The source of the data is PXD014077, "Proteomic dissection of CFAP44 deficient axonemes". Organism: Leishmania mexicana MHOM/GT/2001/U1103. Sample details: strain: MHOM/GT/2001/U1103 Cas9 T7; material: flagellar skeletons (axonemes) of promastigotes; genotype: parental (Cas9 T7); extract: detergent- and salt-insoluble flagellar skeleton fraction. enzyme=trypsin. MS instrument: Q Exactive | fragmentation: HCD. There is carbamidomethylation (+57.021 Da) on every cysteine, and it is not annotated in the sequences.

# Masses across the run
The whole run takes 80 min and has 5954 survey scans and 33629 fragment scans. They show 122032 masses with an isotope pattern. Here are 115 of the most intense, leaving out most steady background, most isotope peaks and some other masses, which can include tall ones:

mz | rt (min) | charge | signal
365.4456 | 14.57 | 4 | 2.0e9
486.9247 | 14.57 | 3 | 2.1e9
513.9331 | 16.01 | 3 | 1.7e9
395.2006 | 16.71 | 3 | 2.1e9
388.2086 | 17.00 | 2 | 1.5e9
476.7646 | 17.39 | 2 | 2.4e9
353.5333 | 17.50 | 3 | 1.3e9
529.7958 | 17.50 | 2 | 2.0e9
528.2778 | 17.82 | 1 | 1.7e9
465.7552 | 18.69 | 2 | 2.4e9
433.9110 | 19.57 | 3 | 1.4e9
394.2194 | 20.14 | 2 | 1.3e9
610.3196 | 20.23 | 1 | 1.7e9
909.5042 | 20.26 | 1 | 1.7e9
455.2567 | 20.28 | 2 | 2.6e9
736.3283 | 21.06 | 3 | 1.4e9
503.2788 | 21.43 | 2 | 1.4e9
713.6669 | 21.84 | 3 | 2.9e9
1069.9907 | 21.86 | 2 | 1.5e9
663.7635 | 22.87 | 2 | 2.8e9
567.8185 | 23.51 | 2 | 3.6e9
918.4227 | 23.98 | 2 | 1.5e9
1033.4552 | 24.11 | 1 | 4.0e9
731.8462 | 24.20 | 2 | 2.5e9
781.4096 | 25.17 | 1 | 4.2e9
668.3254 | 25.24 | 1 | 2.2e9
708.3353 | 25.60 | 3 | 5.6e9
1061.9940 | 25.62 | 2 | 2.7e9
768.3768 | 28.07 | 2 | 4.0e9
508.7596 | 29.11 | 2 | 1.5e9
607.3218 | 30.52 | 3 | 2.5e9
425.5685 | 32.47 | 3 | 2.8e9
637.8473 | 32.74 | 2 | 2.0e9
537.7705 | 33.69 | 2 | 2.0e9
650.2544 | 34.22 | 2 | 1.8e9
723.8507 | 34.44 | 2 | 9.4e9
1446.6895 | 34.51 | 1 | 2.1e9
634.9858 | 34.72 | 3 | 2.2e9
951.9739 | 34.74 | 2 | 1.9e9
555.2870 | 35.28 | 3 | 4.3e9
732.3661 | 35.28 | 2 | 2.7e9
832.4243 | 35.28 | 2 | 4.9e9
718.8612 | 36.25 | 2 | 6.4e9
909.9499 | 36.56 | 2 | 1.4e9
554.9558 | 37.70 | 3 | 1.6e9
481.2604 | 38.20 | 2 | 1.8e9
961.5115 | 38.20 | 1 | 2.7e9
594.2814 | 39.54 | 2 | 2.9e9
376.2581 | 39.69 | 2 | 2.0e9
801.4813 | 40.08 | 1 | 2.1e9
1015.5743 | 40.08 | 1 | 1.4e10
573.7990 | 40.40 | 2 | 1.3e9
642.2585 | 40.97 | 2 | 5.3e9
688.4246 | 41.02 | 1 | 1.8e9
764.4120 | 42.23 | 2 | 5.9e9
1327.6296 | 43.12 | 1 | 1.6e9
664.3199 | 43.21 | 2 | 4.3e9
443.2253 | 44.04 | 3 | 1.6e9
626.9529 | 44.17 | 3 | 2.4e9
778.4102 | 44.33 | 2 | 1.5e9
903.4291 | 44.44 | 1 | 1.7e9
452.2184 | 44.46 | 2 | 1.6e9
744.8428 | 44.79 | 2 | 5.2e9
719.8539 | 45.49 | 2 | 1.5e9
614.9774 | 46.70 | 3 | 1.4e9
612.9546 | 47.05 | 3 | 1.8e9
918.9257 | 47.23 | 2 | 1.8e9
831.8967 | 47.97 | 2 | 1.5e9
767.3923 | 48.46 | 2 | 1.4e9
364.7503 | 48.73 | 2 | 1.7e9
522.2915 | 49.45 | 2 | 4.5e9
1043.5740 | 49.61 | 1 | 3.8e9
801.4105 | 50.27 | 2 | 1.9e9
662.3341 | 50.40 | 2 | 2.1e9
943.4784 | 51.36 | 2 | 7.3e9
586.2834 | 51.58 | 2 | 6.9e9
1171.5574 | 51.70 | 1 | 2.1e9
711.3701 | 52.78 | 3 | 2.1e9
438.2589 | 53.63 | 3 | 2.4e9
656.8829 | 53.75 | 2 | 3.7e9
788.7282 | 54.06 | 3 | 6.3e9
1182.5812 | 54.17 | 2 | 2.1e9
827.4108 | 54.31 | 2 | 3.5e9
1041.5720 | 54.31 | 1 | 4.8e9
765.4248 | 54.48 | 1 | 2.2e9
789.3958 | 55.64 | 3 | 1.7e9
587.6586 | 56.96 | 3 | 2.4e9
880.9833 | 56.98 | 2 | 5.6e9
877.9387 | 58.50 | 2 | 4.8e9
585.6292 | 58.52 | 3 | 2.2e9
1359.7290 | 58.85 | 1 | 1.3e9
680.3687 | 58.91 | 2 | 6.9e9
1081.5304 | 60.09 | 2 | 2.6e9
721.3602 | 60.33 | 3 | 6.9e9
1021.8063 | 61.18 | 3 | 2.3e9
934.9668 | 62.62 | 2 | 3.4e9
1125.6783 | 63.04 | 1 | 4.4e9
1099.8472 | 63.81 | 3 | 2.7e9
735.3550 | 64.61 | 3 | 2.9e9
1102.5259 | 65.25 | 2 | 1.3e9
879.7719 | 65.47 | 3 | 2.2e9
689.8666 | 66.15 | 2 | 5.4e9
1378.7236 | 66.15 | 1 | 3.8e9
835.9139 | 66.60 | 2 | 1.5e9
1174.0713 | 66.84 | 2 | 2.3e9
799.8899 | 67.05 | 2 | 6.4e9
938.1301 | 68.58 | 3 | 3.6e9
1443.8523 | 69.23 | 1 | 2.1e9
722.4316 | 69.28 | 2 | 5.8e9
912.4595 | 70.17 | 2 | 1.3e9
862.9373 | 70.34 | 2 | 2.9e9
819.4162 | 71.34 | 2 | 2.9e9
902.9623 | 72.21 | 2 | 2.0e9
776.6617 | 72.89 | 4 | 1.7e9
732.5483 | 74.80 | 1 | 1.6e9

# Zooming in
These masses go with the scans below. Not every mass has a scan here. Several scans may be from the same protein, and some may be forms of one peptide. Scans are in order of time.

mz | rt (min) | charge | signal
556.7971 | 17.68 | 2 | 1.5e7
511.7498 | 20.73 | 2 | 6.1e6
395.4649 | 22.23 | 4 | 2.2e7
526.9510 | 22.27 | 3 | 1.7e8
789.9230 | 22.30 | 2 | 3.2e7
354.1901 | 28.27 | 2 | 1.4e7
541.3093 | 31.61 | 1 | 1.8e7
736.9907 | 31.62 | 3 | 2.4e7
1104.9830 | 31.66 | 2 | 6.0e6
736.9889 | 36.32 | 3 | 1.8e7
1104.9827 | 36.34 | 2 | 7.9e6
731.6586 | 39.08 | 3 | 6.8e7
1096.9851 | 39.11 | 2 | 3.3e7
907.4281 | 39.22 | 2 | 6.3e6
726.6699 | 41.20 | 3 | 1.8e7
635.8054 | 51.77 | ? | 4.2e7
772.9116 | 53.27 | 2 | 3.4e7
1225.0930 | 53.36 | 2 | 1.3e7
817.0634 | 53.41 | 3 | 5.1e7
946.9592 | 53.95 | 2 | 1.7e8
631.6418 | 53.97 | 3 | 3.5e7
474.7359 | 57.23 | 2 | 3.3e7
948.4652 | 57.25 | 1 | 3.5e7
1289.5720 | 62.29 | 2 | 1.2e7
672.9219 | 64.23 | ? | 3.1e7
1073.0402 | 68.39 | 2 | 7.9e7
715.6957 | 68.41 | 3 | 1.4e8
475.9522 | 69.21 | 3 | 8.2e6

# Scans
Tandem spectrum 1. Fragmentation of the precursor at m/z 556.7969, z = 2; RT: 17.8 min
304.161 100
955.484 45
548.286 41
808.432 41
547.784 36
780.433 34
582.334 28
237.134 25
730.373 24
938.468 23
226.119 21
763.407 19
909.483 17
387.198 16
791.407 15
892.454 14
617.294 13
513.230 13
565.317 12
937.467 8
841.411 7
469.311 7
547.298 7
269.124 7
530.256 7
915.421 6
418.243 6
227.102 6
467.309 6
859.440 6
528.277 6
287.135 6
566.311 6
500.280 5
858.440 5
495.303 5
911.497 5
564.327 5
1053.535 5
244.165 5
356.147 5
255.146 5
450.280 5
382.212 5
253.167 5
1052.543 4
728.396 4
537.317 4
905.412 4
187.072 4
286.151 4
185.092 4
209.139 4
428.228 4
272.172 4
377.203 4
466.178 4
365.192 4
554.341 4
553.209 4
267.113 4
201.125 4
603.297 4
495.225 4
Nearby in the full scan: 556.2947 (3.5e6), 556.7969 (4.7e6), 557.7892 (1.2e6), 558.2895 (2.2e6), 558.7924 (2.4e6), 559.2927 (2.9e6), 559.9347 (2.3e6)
Sequence: RPQLSPEER isolated at M+1
Confidence: confident, 99%
From: Uncharacterized protein (LMXM_33_4010, E9B5J6)
Peak labels: 185.092 SP internal | 201.125 LS internal | 226.119 PQ internal | 227.102 PE internal | 237.134 b_2-NH3 | 286.151 y_2-H2O | 287.135 y_2-NH3 | 304.161 y_2 | 356.147 PEE internal | 365.192 b_3-NH3 | 467.309 a_4 | 495.303 b_4 | 513.230 y_4-NH3 | 530.256 y_4 | 547.298 precursor-H2O²⁺ | 547.784 precursor-NH3²⁺ | 548.286 precursor-NH3²⁺ isotope | 554.341 a_5 | 564.327 b_5-H2O | 565.317 b_5-NH3 | 582.334 b_5 | 617.294 y_5 | 730.373 y_6 | 780.433 a_7 | 791.407 b_7-NH3 | 808.432 b_7 | 841.411 y_7-NH3 | 858.440 y_7 | 859.440 y_7 isotope | 909.483 a_8 | 937.467 b_8 | 938.468 y_8-NH3 | 955.484 y_8

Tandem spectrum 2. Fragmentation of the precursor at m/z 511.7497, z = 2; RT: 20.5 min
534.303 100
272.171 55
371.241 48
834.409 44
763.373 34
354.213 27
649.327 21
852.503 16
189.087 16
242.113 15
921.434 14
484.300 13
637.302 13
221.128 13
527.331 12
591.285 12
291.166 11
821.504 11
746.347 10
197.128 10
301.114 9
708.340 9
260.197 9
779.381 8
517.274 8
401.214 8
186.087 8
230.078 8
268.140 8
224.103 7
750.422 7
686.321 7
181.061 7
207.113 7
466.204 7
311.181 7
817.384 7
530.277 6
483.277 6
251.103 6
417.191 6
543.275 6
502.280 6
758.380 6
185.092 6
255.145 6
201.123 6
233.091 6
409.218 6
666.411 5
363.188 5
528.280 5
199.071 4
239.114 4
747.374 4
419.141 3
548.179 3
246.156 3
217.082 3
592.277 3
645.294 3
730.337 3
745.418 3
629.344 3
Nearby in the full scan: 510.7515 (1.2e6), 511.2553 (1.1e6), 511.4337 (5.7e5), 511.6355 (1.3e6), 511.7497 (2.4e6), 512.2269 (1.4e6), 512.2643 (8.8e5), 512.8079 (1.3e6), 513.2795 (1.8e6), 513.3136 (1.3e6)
Sequence: TSANDYPVR
Confidence: confident, 99%
From: ER membrane protein complex subunit 7 beta-sandwich domain-containing protein (LMXM_26_0680, E9AY47)
Peak labels: 186.087 AN internal | 189.087 b_2 | 197.128 PV internal | 230.078 ND internal | 242.113 b_3-H2O | 301.114 AND internal | 354.213 y_3-NH3 | 371.241 y_3 | 517.274 y_4-NH3 | 534.303 y_4 | 649.327 y_5 | 746.347 y_6-NH3 | 763.373 y_6 | 817.384 y_7-NH3 | 834.409 y_7 | 921.434 y_8

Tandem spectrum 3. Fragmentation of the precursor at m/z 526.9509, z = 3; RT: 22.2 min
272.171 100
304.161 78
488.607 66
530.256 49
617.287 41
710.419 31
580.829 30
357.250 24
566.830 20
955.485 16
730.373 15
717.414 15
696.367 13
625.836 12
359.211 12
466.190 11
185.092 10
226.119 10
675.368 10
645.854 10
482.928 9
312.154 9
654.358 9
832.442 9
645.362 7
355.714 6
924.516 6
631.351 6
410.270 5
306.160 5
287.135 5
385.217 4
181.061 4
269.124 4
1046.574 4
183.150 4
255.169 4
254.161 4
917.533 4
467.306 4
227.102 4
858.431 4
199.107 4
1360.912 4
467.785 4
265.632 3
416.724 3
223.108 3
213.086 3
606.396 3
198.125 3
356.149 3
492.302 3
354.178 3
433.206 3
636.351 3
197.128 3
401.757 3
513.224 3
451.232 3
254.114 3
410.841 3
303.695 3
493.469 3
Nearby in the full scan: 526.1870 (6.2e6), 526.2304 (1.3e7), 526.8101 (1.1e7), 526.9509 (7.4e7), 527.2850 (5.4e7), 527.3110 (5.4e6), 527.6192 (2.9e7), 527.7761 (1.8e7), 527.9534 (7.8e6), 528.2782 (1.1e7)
Sequence: DPVRRPQLSPEER
Confidence: confident, 99%
From: Uncharacterized protein (LMXM_33_4010, E9B5J6)
Peak labels: 185.092 a_2 | 213.086 b_2 | 226.119 b_4-NH3²⁺ | 265.632 y_4²⁺ | 287.135 y_2-NH3 | 304.161 y_2 | 312.154 b_3 | 416.724 b_7-NH3²⁺ | 433.206 y_3 | 451.232 b_4-NH3 | 488.607 y_12³⁺ | 530.256 y_4 | 617.287 y_5 | 625.836 y_10-NH3²⁺ | 675.368 y_11-NH3²⁺ | 730.373 y_6 | 832.442 b_7-NH3 | 858.431 y_7 | 955.485 y_8

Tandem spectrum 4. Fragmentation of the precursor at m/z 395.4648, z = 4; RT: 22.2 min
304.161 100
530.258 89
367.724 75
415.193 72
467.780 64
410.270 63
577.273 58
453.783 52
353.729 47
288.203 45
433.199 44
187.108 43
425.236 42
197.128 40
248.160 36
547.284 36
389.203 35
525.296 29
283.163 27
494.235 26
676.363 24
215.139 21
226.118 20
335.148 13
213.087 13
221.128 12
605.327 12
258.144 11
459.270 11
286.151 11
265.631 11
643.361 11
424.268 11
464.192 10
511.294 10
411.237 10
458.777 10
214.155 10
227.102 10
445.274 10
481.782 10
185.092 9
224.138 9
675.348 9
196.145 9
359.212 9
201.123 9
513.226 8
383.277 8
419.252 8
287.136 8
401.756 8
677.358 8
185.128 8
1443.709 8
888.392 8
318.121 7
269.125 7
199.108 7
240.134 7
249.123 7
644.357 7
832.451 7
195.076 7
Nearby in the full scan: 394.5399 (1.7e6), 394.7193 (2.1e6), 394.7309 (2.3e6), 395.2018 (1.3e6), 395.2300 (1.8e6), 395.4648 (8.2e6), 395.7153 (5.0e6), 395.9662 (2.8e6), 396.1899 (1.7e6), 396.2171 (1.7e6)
The same neutral mass as scan 3, in a different charge state and at about the same time. The peaks in common include scan 3's b_2, y_2, y_3, y_4 and y_4²⁺.
Sequence: DPVRRPQLSPEER
Confidence: confident, 99%
From: Uncharacterized protein (LMXM_33_4010, E9B5J6)
Peak labels: 185.092 a_2 | 195.076 b_2-H2O | 213.087 b_2 | 226.118 b_4-NH3²⁺ | 265.631 y_4²⁺ | 286.151 y_2-H2O | 287.136 y_2-NH3 | 304.161 y_2 | 415.193 y_3-H2O | 425.236 b_7²⁺ | 433.199 y_3 | 481.782 b_8²⁺ | 513.226 y_4-NH3 | 525.296 b_9²⁺ | 530.258 y_4 | 547.284 y_9-H2O²⁺ | 832.451 b_7-NH3

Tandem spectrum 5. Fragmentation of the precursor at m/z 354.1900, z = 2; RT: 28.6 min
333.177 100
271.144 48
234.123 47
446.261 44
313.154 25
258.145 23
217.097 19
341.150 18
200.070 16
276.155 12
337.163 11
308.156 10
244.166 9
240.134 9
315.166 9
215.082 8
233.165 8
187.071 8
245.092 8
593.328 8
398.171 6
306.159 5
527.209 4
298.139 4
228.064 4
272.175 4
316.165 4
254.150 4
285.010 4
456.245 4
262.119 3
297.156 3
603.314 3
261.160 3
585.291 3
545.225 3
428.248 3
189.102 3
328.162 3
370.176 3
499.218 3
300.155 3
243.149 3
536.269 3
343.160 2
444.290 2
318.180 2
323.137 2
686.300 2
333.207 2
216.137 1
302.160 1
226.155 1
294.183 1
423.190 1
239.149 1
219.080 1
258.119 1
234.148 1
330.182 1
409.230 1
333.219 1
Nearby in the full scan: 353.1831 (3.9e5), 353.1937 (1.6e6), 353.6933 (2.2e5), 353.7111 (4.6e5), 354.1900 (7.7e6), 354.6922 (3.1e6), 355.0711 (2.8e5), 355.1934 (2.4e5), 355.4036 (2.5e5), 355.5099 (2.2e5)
Sequence: unassigned

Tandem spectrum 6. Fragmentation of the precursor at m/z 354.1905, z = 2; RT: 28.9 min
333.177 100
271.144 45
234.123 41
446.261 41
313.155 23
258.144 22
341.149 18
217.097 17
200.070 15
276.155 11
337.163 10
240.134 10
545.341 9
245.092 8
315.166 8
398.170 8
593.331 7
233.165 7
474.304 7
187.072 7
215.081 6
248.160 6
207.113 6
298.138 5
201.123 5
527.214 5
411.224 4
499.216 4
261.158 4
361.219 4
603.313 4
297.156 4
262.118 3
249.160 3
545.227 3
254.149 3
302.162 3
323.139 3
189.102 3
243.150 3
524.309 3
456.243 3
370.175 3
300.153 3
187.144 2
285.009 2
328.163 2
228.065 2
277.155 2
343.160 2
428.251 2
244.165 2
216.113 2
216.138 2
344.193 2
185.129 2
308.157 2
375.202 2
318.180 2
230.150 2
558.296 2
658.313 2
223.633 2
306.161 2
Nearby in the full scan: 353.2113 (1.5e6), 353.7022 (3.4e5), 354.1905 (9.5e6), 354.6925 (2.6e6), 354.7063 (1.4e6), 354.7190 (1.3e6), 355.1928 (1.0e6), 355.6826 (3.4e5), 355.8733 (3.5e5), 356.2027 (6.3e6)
Sequence: no confident match

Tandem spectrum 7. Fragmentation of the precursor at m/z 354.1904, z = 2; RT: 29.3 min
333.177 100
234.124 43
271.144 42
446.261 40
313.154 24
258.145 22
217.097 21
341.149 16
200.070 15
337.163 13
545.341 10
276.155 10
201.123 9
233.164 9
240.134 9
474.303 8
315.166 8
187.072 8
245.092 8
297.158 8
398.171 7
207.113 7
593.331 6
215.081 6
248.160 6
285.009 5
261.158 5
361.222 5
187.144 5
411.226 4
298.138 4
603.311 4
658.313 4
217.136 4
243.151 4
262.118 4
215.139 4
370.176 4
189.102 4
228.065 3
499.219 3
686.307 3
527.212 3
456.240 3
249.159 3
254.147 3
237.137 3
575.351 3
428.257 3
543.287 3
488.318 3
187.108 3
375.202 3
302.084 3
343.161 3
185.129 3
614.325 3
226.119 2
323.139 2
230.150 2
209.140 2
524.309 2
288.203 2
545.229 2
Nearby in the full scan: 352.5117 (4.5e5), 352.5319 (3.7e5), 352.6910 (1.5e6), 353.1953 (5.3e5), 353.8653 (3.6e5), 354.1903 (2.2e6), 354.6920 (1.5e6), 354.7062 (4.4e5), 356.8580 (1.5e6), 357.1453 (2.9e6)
Sequence: unassigned

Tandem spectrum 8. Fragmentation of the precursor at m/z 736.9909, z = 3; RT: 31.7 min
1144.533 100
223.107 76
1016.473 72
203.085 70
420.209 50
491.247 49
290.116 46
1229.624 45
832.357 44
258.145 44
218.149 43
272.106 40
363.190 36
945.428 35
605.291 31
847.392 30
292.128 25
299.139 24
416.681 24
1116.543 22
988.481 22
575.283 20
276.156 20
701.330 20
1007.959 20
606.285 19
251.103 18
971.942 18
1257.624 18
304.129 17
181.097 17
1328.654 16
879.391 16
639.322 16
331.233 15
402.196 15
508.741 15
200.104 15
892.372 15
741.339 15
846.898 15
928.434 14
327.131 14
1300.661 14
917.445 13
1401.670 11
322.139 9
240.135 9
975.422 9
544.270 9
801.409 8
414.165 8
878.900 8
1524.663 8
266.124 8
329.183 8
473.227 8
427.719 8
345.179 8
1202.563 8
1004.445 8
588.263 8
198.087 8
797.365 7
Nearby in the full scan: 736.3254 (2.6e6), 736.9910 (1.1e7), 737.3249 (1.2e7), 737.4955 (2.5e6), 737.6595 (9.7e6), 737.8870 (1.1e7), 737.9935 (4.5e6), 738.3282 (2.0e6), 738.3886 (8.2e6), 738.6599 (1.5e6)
Sequence: MASYYQAERDEM[+15.9949]LNAGSEK
Confidence: confident, 99%
From: Translation elongation factor 1-beta (LMXM_36_1430, E9ASR3)
Peak labels: 203.085 b_2 | 258.145 y_2-H2O | 272.106 b_3-H2O | 276.156 y_2 | 290.116 b_3 | 304.129 ASY-H2O internal | 322.139 ASY internal | 345.179 y_3-H2O | 363.190 y_3 | 402.196 y_4-H2O | 414.165 SYY internal | 420.209 y_4 | 491.247 y_5 | 588.263 y_6-NH3 | 605.291 y_6 | 797.365 y_14²⁺ | 801.409 y_8-CH4SO | 846.898 y_15-CH4SO²⁺ | 847.392 y_8-H2O | 878.900 y_15²⁺ | 1401.670 y_13-CH4SO

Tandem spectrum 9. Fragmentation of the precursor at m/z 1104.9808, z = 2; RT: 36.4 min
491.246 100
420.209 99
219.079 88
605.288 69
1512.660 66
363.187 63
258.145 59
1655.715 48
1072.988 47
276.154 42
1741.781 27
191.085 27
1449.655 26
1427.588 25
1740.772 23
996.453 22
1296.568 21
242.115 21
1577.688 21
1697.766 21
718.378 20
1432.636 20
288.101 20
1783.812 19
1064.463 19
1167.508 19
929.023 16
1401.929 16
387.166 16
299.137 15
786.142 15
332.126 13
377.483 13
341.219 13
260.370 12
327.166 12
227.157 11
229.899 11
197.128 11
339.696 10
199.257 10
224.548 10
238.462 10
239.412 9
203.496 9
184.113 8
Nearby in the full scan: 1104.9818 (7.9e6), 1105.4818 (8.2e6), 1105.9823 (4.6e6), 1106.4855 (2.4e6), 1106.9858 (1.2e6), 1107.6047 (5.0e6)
Same neutral mass as scan 8, in a different charge state, but 5 min later. A modification may sit on another residue here, which would move the fragments between the two sites. Recurring here: that scan's y_2, y_3, y_4, y_5 and y_6.
Sequence: M[+15.9949]ASYYQAERDEMLNAGSEK
Confidence: confident, 99%
From: Translation elongation factor 1-beta (LMXM_36_1430, E9ASR3)
Peak labels: 191.085 a_2 | 219.079 b_2 | 242.115 b_3-CH4SO | 258.145 y_2-H2O | 276.154 y_2 | 288.101 b_3-H2O | 363.187 y_3 | 420.209 y_4 | 491.246 y_5 | 605.288 y_6 | 718.378 y_7 | 1167.508 b_10-CH4SO | 1427.588 b_12-CH4SO | 1432.636 y_13-NH3 | 1449.655 y_13 | 1740.772 y_15 | 1741.781 y_15 isotope

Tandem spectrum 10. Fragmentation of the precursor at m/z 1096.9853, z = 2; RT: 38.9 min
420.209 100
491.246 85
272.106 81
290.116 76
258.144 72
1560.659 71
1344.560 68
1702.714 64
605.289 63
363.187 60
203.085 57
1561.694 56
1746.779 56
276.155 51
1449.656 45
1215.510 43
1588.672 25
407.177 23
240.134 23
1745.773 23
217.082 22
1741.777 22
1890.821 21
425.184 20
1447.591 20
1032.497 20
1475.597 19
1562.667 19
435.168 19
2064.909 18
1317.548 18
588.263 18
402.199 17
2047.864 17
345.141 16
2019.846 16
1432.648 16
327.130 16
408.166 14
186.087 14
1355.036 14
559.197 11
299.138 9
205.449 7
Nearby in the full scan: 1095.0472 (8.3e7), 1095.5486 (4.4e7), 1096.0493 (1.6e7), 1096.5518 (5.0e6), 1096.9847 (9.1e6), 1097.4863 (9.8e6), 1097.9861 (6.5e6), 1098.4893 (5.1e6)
Relative to scan 9, the neutral mass is about 15.99 Da lighter. The peaks in common include that scan's y_2, y_3, y_4, y_5, y_6 and y_13. Shifted by that mass: scan 9's b_2 to 203.085.
Sequence: MASYYQAERDEMLNAGSEK
Confidence: confident, 99%
From: Translation elongation factor 1-beta (LMXM_36_1430, E9ASR3)
Peak labels: 186.087 NA internal | 203.085 b_2 | 217.082 SE internal | 258.144 y_2-H2O | 272.106 b_3-H2O | 276.155 y_2 | 290.116 b_3 | 345.141 AGSE internal | 363.187 y_3 | 402.199 y_4-H2O | 420.209 y_4 | 435.168 b_4-H2O | 491.246 y_5 | 588.263 y_6-NH3 | 605.289 y_6 | 1215.510 b_10 | 1344.560 b_11 | 1432.648 y_13-NH3 | 1447.591 a_12 | 1449.656 y_13 | 1475.597 b_12 | 1588.672 b_13 | 1702.714 b_14

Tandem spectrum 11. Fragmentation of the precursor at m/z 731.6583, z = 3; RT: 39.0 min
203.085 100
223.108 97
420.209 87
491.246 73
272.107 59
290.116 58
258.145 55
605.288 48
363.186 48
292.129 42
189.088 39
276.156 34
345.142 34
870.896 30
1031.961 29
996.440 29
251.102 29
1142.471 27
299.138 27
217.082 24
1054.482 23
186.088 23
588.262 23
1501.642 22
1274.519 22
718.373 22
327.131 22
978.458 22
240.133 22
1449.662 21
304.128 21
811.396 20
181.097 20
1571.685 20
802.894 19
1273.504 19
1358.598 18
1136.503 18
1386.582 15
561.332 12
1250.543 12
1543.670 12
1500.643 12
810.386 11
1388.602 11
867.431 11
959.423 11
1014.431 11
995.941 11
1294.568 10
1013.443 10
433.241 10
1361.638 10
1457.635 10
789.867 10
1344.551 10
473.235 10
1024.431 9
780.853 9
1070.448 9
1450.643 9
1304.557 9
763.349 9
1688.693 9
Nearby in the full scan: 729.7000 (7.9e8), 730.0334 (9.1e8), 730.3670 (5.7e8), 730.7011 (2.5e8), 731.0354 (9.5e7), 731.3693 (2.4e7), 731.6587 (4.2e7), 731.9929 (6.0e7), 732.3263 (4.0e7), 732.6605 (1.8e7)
Same neutral mass as scan 10, at another charge and at about the same time. Recurring here: scan 10's b_3, b_11, y_2, y_3, y_4, y_5, y_6 and y_13.
Sequence: MASYYQAERDEMLNAGSEK
Confidence: confident, 99%
From: Translation elongation factor 1-beta (LMXM_36_1430, E9ASR3)
Peak labels: 186.088 NA internal | 189.088 SE-CO internal | 203.085 b_2 | 217.082 SE internal | 223.108 SY-CO internal | 251.102 SY internal | 258.145 y_2-H2O | 272.107 b_3-H2O | 276.156 y_2 | 290.116 b_3 | 292.129 YQ internal | 299.138 YY-CO internal | 327.131 YY internal | 345.142 AGSE internal | 363.186 y_3 | 420.209 y_4 | 473.235 y_5-H2O | 491.246 y_5 | 588.262 y_6-NH3 | 605.288 y_6 | 718.373 y_7 | 780.853 y_14-NH3²⁺ | 870.896 y_15²⁺ | 978.458 y_9 | 995.941 y_17²⁺ | 1344.551 b_11 | 1449.662 y_13

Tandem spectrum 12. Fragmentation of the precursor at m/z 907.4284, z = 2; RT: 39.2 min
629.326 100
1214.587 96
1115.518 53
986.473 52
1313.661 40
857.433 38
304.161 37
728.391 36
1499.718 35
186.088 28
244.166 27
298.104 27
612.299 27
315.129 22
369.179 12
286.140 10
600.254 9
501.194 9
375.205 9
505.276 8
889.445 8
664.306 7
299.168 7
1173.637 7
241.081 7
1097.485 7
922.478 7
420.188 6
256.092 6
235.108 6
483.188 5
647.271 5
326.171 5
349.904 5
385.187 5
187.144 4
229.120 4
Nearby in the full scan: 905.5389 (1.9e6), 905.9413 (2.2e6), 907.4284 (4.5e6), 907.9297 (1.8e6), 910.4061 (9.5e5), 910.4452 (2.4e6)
Sequence: NAEGEVVEEEVPVEER
Confidence: confident, 99%
From: Transmembrane protein (LMXM_20_0240, E9AUG4)
Peak labels: 186.088 b_2 | 229.120 EV internal | 286.140 GEV internal | 298.104 b_3-NH3 | 304.161 y_2 | 315.129 b_3 | 326.171 EVP internal | 483.188 b_5-H2O | 501.194 b_5 | 600.254 b_6 | 612.299 y_5-NH3 | 629.326 y_5 | 728.391 y_6 | 857.433 y_7 | 986.473 y_8 | 1115.518 y_9 | 1214.587 y_10 | 1313.661 y_11 | 1499.718 y_13

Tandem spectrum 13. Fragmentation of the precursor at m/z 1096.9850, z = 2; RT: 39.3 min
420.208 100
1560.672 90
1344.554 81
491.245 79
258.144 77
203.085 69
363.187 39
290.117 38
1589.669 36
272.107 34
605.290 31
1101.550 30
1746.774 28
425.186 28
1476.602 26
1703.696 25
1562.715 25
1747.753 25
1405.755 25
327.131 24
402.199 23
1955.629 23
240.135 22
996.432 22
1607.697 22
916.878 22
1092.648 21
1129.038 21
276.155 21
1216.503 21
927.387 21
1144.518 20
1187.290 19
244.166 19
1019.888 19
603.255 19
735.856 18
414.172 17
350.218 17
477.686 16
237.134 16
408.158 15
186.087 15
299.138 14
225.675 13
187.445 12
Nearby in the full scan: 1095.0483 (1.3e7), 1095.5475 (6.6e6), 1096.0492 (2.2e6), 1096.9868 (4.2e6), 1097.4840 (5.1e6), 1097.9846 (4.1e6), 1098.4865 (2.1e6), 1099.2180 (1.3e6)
The same precursor as scan 10 and at about the same time. The peaks in common include that scan's b_2, b_3, b_11, y_2, y_3, y_4, y_5 and y_6.
Sequence: MASYYQAERDEMLNAGSEK
Confidence: fairly confident, 90%
From: Translation elongation factor 1-beta (LMXM_36_1430, E9ASR3)
Peak labels: 186.087 NA internal | 203.085 b_2 | 258.144 y_2-H2O | 272.107 b_3-H2O | 276.155 y_2 | 290.117 b_3 | 363.187 y_3 | 402.199 y_4-H2O | 420.208 y_4 | 491.245 y_5 | 605.290 y_6 | 1344.554 b_11

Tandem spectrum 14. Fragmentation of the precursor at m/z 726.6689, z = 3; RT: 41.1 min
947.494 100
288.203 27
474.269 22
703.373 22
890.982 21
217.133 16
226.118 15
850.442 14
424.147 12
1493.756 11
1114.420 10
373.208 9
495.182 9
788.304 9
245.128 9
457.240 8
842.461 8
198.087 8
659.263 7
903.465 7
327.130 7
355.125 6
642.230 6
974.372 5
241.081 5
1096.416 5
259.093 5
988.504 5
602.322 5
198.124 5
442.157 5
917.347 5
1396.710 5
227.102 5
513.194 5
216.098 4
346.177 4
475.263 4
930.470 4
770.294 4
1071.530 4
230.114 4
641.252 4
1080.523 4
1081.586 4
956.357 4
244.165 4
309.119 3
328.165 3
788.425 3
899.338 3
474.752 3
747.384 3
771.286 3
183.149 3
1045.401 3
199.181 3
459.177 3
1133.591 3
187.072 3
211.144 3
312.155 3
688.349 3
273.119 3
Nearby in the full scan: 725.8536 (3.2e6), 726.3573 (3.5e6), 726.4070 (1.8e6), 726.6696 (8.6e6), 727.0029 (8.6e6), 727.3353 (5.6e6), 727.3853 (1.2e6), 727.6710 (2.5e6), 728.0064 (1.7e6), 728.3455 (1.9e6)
Sequence: no reliable match

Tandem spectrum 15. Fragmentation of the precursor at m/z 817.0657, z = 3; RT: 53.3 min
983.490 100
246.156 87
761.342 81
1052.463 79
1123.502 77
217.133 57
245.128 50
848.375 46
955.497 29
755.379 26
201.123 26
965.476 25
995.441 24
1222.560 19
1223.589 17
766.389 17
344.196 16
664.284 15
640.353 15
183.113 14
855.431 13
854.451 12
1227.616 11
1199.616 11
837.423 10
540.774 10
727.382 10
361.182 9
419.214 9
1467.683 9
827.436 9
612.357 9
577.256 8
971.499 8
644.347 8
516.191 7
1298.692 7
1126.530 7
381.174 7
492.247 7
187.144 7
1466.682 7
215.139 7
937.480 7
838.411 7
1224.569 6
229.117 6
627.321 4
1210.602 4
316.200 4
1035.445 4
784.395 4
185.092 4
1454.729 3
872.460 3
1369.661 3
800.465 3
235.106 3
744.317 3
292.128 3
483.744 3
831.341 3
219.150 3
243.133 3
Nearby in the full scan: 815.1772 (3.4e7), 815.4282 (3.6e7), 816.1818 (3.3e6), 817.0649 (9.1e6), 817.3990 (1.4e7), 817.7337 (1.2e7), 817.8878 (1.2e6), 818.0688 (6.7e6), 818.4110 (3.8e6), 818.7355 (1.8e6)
Sequence: EVN[+0.9840]GRLNAQPFVAGFSPSSEDAR
Confidence: leaning, 70%
Other possibilities: EVNGRLN[+0.9840]AQPFVAGFSPSSEDAR [doubtful, 25%]
Localization is not certain.
From: Translation elongation factor 1-beta (LMXM_36_1430, E9ASR3)
Peak labels (first sequence): 185.092 SP internal | 201.123 a_2 | 217.133 PF-CO internal | 229.117 b_2 | 235.106 FS internal | 245.128 PF internal | 246.156 y_2 | 292.128 GFS internal | 344.196 PFV internal | 361.182 y_3 | 381.174 y_7²⁺ | 419.214 b_8-H2O²⁺ | 492.247 b_9²⁺ | 516.191 PSSED internal | 540.774 b_10²⁺ | 577.256 y_5 | 664.284 y_6 | 744.317 y_7-NH3 | 761.342 y_7 | 766.389 b_7-H2O | 784.395 b_7 | 827.436 a_8 | 831.341 y_8-NH3 | 837.423 b_8-H2O | 838.411 b_8-NH3 | 848.375 y_8 | 855.431 b_8 | 955.497 a_9 | 965.476 b_9-H2O | 983.490 b_9 | 995.441 y_9 | 1035.445 y_10-NH3 | 1052.463 y_10 | 1123.502 y_11 | 1199.616 a_11 | 1222.560 y_12 | 1227.616 b_11 | 1454.729 b_14 | 1466.682 y_14 | 1467.683 y_14 isotope

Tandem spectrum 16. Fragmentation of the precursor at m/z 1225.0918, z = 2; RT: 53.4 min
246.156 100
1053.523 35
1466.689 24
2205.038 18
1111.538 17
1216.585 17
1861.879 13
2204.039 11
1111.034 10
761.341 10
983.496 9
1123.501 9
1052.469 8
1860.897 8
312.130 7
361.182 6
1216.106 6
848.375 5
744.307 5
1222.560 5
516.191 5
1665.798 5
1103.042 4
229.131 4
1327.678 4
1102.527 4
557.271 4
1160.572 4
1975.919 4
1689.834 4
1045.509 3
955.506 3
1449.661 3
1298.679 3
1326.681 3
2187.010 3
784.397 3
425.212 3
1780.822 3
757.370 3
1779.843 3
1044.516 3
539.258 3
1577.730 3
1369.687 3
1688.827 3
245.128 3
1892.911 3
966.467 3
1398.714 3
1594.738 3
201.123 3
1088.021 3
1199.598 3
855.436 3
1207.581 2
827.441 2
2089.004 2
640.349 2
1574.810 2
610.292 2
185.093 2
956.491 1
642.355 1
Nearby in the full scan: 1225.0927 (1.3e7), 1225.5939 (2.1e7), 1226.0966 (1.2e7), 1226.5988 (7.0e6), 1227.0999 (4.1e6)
Sequence: EVN[+0.9840]GRLNAQPFVAGFSPSSEDAR
Confidence: confident, 99%
From: Translation elongation factor 1-beta (LMXM_36_1430, E9ASR3)
Peak labels: 185.093 SP internal | 201.123 a_2 | 229.131 y_2-NH3 | 245.128 PF internal | 246.156 y_2 | 361.182 y_3 | 516.191 PSSED internal | 539.258 b_5-H2O | 557.271 b_5 | 744.307 y_7-NH3 | 761.341 y_7 | 784.397 b_7 | 827.441 a_8 | 848.375 y_8 | 855.436 b_8 | 966.467 b_9-NH3 | 983.496 b_9 | 1044.516 y_20-H2O²⁺ | 1052.469 y_10 | 1053.523 y_20²⁺ | 1102.527 b_21²⁺ | 1111.034 y_21²⁺ | 1111.538 y_21²⁺ isotope | 1123.501 y_11 | 1160.572 y_22²⁺ | 1216.106 precursor-H2O²⁺ | 1216.585 precursor-NH3²⁺ | 1222.560 y_12 | 1298.679 a_12 | 1326.681 b_12 | 1327.678 b_12 isotope | 1449.661 y_14-NH3 | 1466.689 y_14 | 1577.730 y_15-NH3 | 1594.738 y_15 | 1665.798 y_16 | 1688.827 b_16 | 1689.834 b_16 isotope | 1779.843 y_17 | 1892.911 y_18 | 2089.004 b_20 | 2187.010 b_21-NH3 | 2204.039 b_21 | 2205.038 b_21 isotope

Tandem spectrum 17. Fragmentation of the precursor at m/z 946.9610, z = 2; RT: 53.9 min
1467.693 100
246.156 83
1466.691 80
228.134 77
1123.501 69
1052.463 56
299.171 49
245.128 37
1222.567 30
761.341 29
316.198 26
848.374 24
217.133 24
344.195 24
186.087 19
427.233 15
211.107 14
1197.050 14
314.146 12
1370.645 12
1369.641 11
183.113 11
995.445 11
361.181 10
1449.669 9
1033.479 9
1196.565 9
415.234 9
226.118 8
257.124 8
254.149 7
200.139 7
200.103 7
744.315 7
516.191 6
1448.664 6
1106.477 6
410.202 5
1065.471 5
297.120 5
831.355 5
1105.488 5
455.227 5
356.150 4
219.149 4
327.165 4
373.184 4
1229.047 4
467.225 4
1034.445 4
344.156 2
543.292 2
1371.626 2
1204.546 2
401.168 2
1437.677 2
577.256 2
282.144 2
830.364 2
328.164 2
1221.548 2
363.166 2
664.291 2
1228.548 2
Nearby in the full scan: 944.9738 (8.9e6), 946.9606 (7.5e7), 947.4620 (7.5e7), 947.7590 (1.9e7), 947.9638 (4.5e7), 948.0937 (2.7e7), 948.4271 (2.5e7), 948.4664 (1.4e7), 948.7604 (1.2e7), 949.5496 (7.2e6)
Against scan 16, this peptide measures about 556.26 Da lighter. Recurring here: scan 16's y_2, y_3, y_7, y_8, y_10, y_11, y_12 and y_14. Shifted by that mass: that scan's b_7 to 228.134 (b_2 here), b_8 to 299.171 (b_3 here), b_9 to 427.233 (b_4 here).
Sequence: LNAQPFVAGFSPSSEDAR
Confidence: confident, 99%
From: Translation elongation factor 1-beta (LMXM_36_1430, E9ASR3)
Peak labels: 186.087 NA internal | 200.103 AQ internal | 200.139 a_2 | 211.107 b_2-NH3 | 217.133 PF-CO internal | 226.118 QP internal | 228.134 b_2 | 245.128 PF internal | 246.156 y_2 | 282.144 b_3-NH3 | 299.171 b_3 | 314.146 NAQ internal | 344.156 y_3-NH3 | 344.195 PFV internal | 361.181 y_3 | 363.166 AGFS internal | 373.184 QPF internal | 401.168 PSSE internal | 410.202 b_4-NH3 | 415.234 PFVA internal | 427.233 b_4 | 516.191 PSSED internal | 577.256 y_5 | 664.291 y_6 | 744.315 y_7-NH3 | 761.341 y_7 | 830.364 y_8-H2O | 848.374 y_8 | 995.445 y_9 | 1034.445 y_10-H2O | 1052.463 y_10 | 1105.488 y_11-H2O | 1106.477 y_11-NH3 | 1123.501 y_11 | 1222.567 y_12 | 1369.641 y_13 | 1370.645 y_13 isotope | 1449.669 y_14-NH3 | 1466.691 y_14 | 1467.693 y_14 isotope

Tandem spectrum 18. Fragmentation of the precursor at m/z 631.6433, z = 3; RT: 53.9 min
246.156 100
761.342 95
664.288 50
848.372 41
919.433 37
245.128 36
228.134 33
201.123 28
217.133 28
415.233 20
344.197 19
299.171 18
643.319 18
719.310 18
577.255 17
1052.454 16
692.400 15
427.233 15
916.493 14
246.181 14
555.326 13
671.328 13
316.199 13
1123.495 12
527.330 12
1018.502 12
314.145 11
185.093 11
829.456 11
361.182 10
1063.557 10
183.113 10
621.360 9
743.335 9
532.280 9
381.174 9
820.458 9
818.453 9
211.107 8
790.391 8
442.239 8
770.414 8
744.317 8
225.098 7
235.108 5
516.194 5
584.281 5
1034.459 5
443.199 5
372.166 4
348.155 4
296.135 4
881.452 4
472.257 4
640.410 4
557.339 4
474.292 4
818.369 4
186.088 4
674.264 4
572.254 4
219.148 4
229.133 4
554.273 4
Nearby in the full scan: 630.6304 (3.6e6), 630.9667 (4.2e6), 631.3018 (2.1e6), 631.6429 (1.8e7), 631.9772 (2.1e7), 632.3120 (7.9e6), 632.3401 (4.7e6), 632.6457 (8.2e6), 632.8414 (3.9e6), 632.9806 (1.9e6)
The same neutral mass as scan 17, in a different charge state and at about the same time. The peaks in common include scan 17's y_2, y_3, y_5, y_6, y_7, y_8, y_10 and y_11.
Sequence: LNAQPFVAGFSPSSEDAR
Confidence: confident, 99%
From: Translation elongation factor 1-beta (LMXM_36_1430, E9ASR3)
Peak labels: 185.093 SP internal | 186.088 NA internal | 211.107 b_2-NH3 | 217.133 PF-CO internal | 228.134 b_2 | 235.108 FS internal | 245.128 PF internal | 246.156 y_2 | 299.171 b_3 | 314.145 NAQ internal | 344.197 PFV internal | 361.182 y_3 | 372.166 y_7-H2O²⁺ | 381.174 y_7²⁺ | 415.233 PFVA internal | 427.233 b_4 | 472.257 QPFV internal | 516.194 PSSED internal | 577.255 y_5 | 664.288 y_6 | 743.335 y_7-H2O | 744.317 y_7-NH3 | 761.342 y_7 | 770.414 b_7 | 848.372 y_8 | 881.452 b_9-NH3 | 1034.459 y_10-H2O | 1052.454 y_10 | 1123.495 y_11

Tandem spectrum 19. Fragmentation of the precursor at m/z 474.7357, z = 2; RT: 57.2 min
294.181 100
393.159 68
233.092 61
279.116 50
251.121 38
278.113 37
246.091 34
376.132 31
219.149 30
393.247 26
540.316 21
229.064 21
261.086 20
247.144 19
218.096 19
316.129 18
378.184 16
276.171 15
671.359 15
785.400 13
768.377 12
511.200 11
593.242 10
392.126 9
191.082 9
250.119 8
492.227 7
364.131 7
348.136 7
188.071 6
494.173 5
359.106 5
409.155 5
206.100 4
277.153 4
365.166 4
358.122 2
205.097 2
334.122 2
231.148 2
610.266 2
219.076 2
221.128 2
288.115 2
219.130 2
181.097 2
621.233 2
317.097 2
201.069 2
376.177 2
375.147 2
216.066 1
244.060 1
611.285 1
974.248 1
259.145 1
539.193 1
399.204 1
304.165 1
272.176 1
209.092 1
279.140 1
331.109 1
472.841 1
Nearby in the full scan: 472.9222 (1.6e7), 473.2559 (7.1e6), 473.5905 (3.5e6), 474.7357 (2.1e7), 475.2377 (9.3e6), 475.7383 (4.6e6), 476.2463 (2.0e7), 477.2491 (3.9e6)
Sequence: YNMFVFK
Confidence: confident, 99%
From: Uncharacterized protein (LMXM_33_4010, E9B5J6)
Peak labels: 250.119 a_2 | 261.086 b_2-NH3 | 276.171 y_2-H2O | 277.153 y_2-NH3 | 278.113 b_2 | 294.181 y_2 | 378.184 MFV internal | 392.126 b_3-NH3 | 393.159 NMF internal | 393.247 y_3 | 409.155 b_3 | 492.227 NMFV internal | 539.193 b_4-NH3 | 540.316 y_4 | 671.359 y_5 | 768.377 y_6-NH3 | 785.400 y_6

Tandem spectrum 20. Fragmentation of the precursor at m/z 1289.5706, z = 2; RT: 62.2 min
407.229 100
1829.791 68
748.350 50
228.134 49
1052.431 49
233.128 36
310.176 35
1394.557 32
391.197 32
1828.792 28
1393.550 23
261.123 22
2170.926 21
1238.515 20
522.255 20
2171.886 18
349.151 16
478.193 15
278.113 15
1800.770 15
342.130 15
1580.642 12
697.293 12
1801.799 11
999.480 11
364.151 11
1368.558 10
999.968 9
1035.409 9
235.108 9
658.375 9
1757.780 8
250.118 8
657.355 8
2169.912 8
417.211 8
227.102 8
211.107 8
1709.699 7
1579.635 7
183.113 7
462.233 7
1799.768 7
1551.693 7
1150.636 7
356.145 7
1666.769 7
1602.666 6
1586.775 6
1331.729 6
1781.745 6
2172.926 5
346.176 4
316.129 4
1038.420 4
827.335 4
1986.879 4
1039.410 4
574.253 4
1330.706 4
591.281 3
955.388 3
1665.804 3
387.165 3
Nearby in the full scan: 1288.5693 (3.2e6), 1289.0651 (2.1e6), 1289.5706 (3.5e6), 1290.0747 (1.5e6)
Sequence: INYAEWPEEFRDYDPEDPYK isolated at M+2
Confidence: fairly confident, 90%
From: Uncharacterized protein (LMXM_33_4010, E9B5J6)
Peak labels: 211.107 b_2-NH3 | 228.134 b_2 | 310.176 y_2 | 342.130 DPE internal | 349.151 NYA internal | 356.145 PEE internal | 364.151 YAE internal | 387.165 AEW internal | 391.197 b_3 | 407.229 y_3 | 462.233 b_4 | 478.193 NYAE internal | 522.255 y_4 | 574.253 b_5-NH3 | 591.281 b_5 | 748.350 y_6 | 1799.768 y_14 | 1800.770 y_14 isotope | 1828.792 b_14 | 1829.791 b_14 isotope | 2169.912 b_17 | 2170.926 b_17 isotope

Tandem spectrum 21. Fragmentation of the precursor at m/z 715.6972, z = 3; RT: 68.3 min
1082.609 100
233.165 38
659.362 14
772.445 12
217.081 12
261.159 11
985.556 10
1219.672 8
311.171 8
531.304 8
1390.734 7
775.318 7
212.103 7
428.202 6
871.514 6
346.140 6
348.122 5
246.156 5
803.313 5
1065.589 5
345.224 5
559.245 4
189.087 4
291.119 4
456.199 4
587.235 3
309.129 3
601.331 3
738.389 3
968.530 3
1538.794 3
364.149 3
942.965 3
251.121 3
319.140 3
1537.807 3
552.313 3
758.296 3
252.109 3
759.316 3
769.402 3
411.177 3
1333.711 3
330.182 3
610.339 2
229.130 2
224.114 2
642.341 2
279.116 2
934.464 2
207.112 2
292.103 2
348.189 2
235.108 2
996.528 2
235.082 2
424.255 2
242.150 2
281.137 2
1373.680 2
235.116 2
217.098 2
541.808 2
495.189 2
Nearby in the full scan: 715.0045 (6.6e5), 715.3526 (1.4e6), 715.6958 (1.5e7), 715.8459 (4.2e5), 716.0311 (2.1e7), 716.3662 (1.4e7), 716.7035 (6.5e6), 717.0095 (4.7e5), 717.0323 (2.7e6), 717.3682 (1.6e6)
Sequence: IFSEMFGNHPNVIQWVAR
Confidence: confident, 99%
From: Translation elongation factor 1-beta (LMXM_36_1430, E9ASR3)
Peak labels: 189.087 SE-CO internal | 207.112 FS-CO internal | 212.103 PN internal | 217.081 SE internal | 217.098 FS-H2O internal | 224.114 NH-CO internal | 229.130 y_2-NH3 | 233.165 a_2 | 235.108 FS internal | 242.150 IQ internal | 246.156 y_2 | 251.121 MF-CO internal | 252.109 NH internal | 261.159 b_2 | 279.116 MF internal | 309.129 GNH internal | 311.171 PNV internal | 319.140 FGN internal | 330.182 y_5²⁺ | 345.224 y_3 | 346.140 FSE-H2O internal | 348.122 SEM internal | 348.189 b_3 | 364.149 FSE internal | 424.255 PNVI internal | 456.199 FGNH internal | 495.189 FSEM internal | 531.304 y_4 | 541.808 y_9²⁺ | 552.313 PNVIQ internal | 610.339 y_10²⁺ | 642.341 y_5-NH3 | 659.362 y_5 | 738.389 PNVIQW internal | 769.402 y_13²⁺ | 772.445 y_6 | 871.514 y_7 | 942.965 y_16²⁺ | 968.530 y_8-NH3 | 985.556 y_8 | 1065.589 y_9-NH3 | 1082.609 y_9 | 1219.672 y_10 | 1333.711 y_11 | 1390.734 y_12 | 1537.807 y_13

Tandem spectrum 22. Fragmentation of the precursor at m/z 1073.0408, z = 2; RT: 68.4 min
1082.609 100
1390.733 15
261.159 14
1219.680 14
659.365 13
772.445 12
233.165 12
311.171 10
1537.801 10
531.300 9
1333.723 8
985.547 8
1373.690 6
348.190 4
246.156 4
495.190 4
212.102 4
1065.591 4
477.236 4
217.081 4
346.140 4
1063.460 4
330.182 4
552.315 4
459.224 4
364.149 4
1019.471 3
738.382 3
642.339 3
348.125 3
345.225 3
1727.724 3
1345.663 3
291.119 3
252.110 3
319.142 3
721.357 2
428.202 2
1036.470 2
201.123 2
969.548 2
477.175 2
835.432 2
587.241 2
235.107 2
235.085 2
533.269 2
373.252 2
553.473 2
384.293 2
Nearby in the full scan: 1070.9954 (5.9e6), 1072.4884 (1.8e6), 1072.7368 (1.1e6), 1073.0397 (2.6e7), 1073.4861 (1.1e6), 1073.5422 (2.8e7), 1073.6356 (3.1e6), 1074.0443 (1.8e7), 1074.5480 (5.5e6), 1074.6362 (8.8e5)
Same neutral mass as scan 21, at another charge and at about the same time. Recurring here: that scan's y_5, y_6, y_8, y_9, y_10, y_11, y_12 and y_13.
Sequence: IFSEMFGNHPNVIQWVAR
Confidence: confident, 99%
From: Translation elongation factor 1-beta (LMXM_36_1430, E9ASR3)
Peak labels: 212.102 PN internal | 217.081 SE internal | 233.165 a_2 | 235.107 FS internal | 246.156 y_2 | 252.110 NH internal | 261.159 b_2 | 311.171 PNV internal | 319.142 FGN internal | 330.182 b_3-H2O | 345.225 y_3 | 346.140 FSE-H2O internal | 348.125 SEM internal | 348.190 b_3 | 364.149 FSE internal | 459.224 b_4-H2O | 477.236 b_4 | 495.190 FSEM internal | 531.300 y_4 | 552.315 PNVIQ internal | 642.339 y_5-NH3 | 659.365 y_5 | 772.445 y_6 | 985.547 y_8 | 1063.460 b_9 | 1065.591 y_9-NH3 | 1082.609 y_9 | 1219.680 y_10 | 1333.723 y_11 | 1373.690 y_12-NH3 | 1390.733 y_12 | 1537.801 y_13

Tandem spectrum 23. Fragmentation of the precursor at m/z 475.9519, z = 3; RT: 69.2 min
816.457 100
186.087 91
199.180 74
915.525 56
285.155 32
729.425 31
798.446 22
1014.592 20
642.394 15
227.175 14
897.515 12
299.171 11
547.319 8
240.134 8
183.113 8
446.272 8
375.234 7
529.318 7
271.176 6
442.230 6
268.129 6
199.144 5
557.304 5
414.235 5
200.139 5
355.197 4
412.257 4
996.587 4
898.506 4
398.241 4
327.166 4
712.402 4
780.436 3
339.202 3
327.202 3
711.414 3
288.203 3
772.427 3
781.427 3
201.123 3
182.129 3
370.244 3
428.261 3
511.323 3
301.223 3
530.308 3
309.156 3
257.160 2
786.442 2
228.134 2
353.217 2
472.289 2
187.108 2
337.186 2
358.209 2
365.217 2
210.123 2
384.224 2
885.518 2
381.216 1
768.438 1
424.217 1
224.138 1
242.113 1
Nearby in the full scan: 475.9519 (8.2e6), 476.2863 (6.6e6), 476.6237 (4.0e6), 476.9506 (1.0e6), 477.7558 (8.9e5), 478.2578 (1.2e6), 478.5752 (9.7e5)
Sequence: unidentified

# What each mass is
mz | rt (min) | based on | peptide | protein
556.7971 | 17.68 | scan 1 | RPQLSPEER isolated at M+1 | Uncharacterized protein (E9B5J6)
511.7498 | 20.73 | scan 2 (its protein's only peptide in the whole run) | TSANDYPVR | ER membrane protein complex subunit 7 beta-sandwich domain-containing protein (E9AY47) (rests on one peptide)
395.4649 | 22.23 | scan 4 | DPVRRPQLSPEER | Uncharacterized protein (E9B5J6)
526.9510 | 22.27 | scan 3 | DPVRRPQLSPEER | Uncharacterized protein (E9B5J6)
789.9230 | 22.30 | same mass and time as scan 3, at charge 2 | DPVRRPQLSPEER | Uncharacterized protein (E9B5J6)
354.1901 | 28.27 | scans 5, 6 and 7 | unknown | -
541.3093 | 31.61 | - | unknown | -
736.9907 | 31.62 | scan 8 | MASYYQAERDEM[+15.9949]LNAGSEK | Translation elongation factor 1-beta (E9ASR3)
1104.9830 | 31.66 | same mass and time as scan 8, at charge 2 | MASYYQAERDEM[+15.9949]LNAGSEK | Translation elongation factor 1-beta (E9ASR3)
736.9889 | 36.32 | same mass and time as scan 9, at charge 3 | M[+15.9949]ASYYQAERDEMLNAGSEK | Translation elongation factor 1-beta (E9ASR3)
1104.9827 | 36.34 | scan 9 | M[+15.9949]ASYYQAERDEMLNAGSEK | Translation elongation factor 1-beta (E9ASR3)
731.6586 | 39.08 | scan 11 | MASYYQAERDEMLNAGSEK | Translation elongation factor 1-beta (E9ASR3)
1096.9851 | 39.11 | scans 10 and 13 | MASYYQAERDEMLNAGSEK | Translation elongation factor 1-beta (E9ASR3)
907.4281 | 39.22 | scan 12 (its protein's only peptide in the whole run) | NAEGEVVEEEVPVEER | Transmembrane protein (E9AUG4) (rests on one peptide)
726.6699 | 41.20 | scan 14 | unknown | -
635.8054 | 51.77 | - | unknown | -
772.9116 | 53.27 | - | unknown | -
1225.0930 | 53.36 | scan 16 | EVN[+0.9840]GRLNAQPFVAGFSPSSEDAR | Translation elongation factor 1-beta (E9ASR3)
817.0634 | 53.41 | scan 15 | EVN[+0.9840]GRLNAQPFVAGFSPSSEDAR (site uncertain) | Translation elongation factor 1-beta (E9ASR3)
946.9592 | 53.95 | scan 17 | LNAQPFVAGFSPSSEDAR | Translation elongation factor 1-beta (E9ASR3)
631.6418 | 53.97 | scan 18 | LNAQPFVAGFSPSSEDAR | Translation elongation factor 1-beta (E9ASR3)
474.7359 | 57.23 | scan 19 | YNMFVFK | Uncharacterized protein (E9B5J6)
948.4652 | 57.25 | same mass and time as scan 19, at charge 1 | YNMFVFK | Uncharacterized protein (E9B5J6)
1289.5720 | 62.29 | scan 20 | INYAEWPEEFRDYDPEDPYK isolated at M+2 | Uncharacterized protein (E9B5J6)
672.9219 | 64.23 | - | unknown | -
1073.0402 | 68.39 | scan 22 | IFSEMFGNHPNVIQWVAR | Translation elongation factor 1-beta (E9ASR3)
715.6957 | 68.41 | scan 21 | IFSEMFGNHPNVIQWVAR | Translation elongation factor 1-beta (E9ASR3)
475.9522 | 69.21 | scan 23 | unknown | -

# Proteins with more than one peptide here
- Scans 1, 3, 4, 19 and 20: 4 peptides of Uncharacterized protein (LMXM_33_4010, E9B5J6). These scans cover residues 25-44 and 49-68 of its 104 residues.
- Scans 8, 9, 10, 11, 13, 15, 16, 17, 18, 21 and 22: 4 peptides of Translation elongation factor 1-beta (LMXM_36_1430, E9ASR3). These scans cover residues 6-65 of its 208 residues.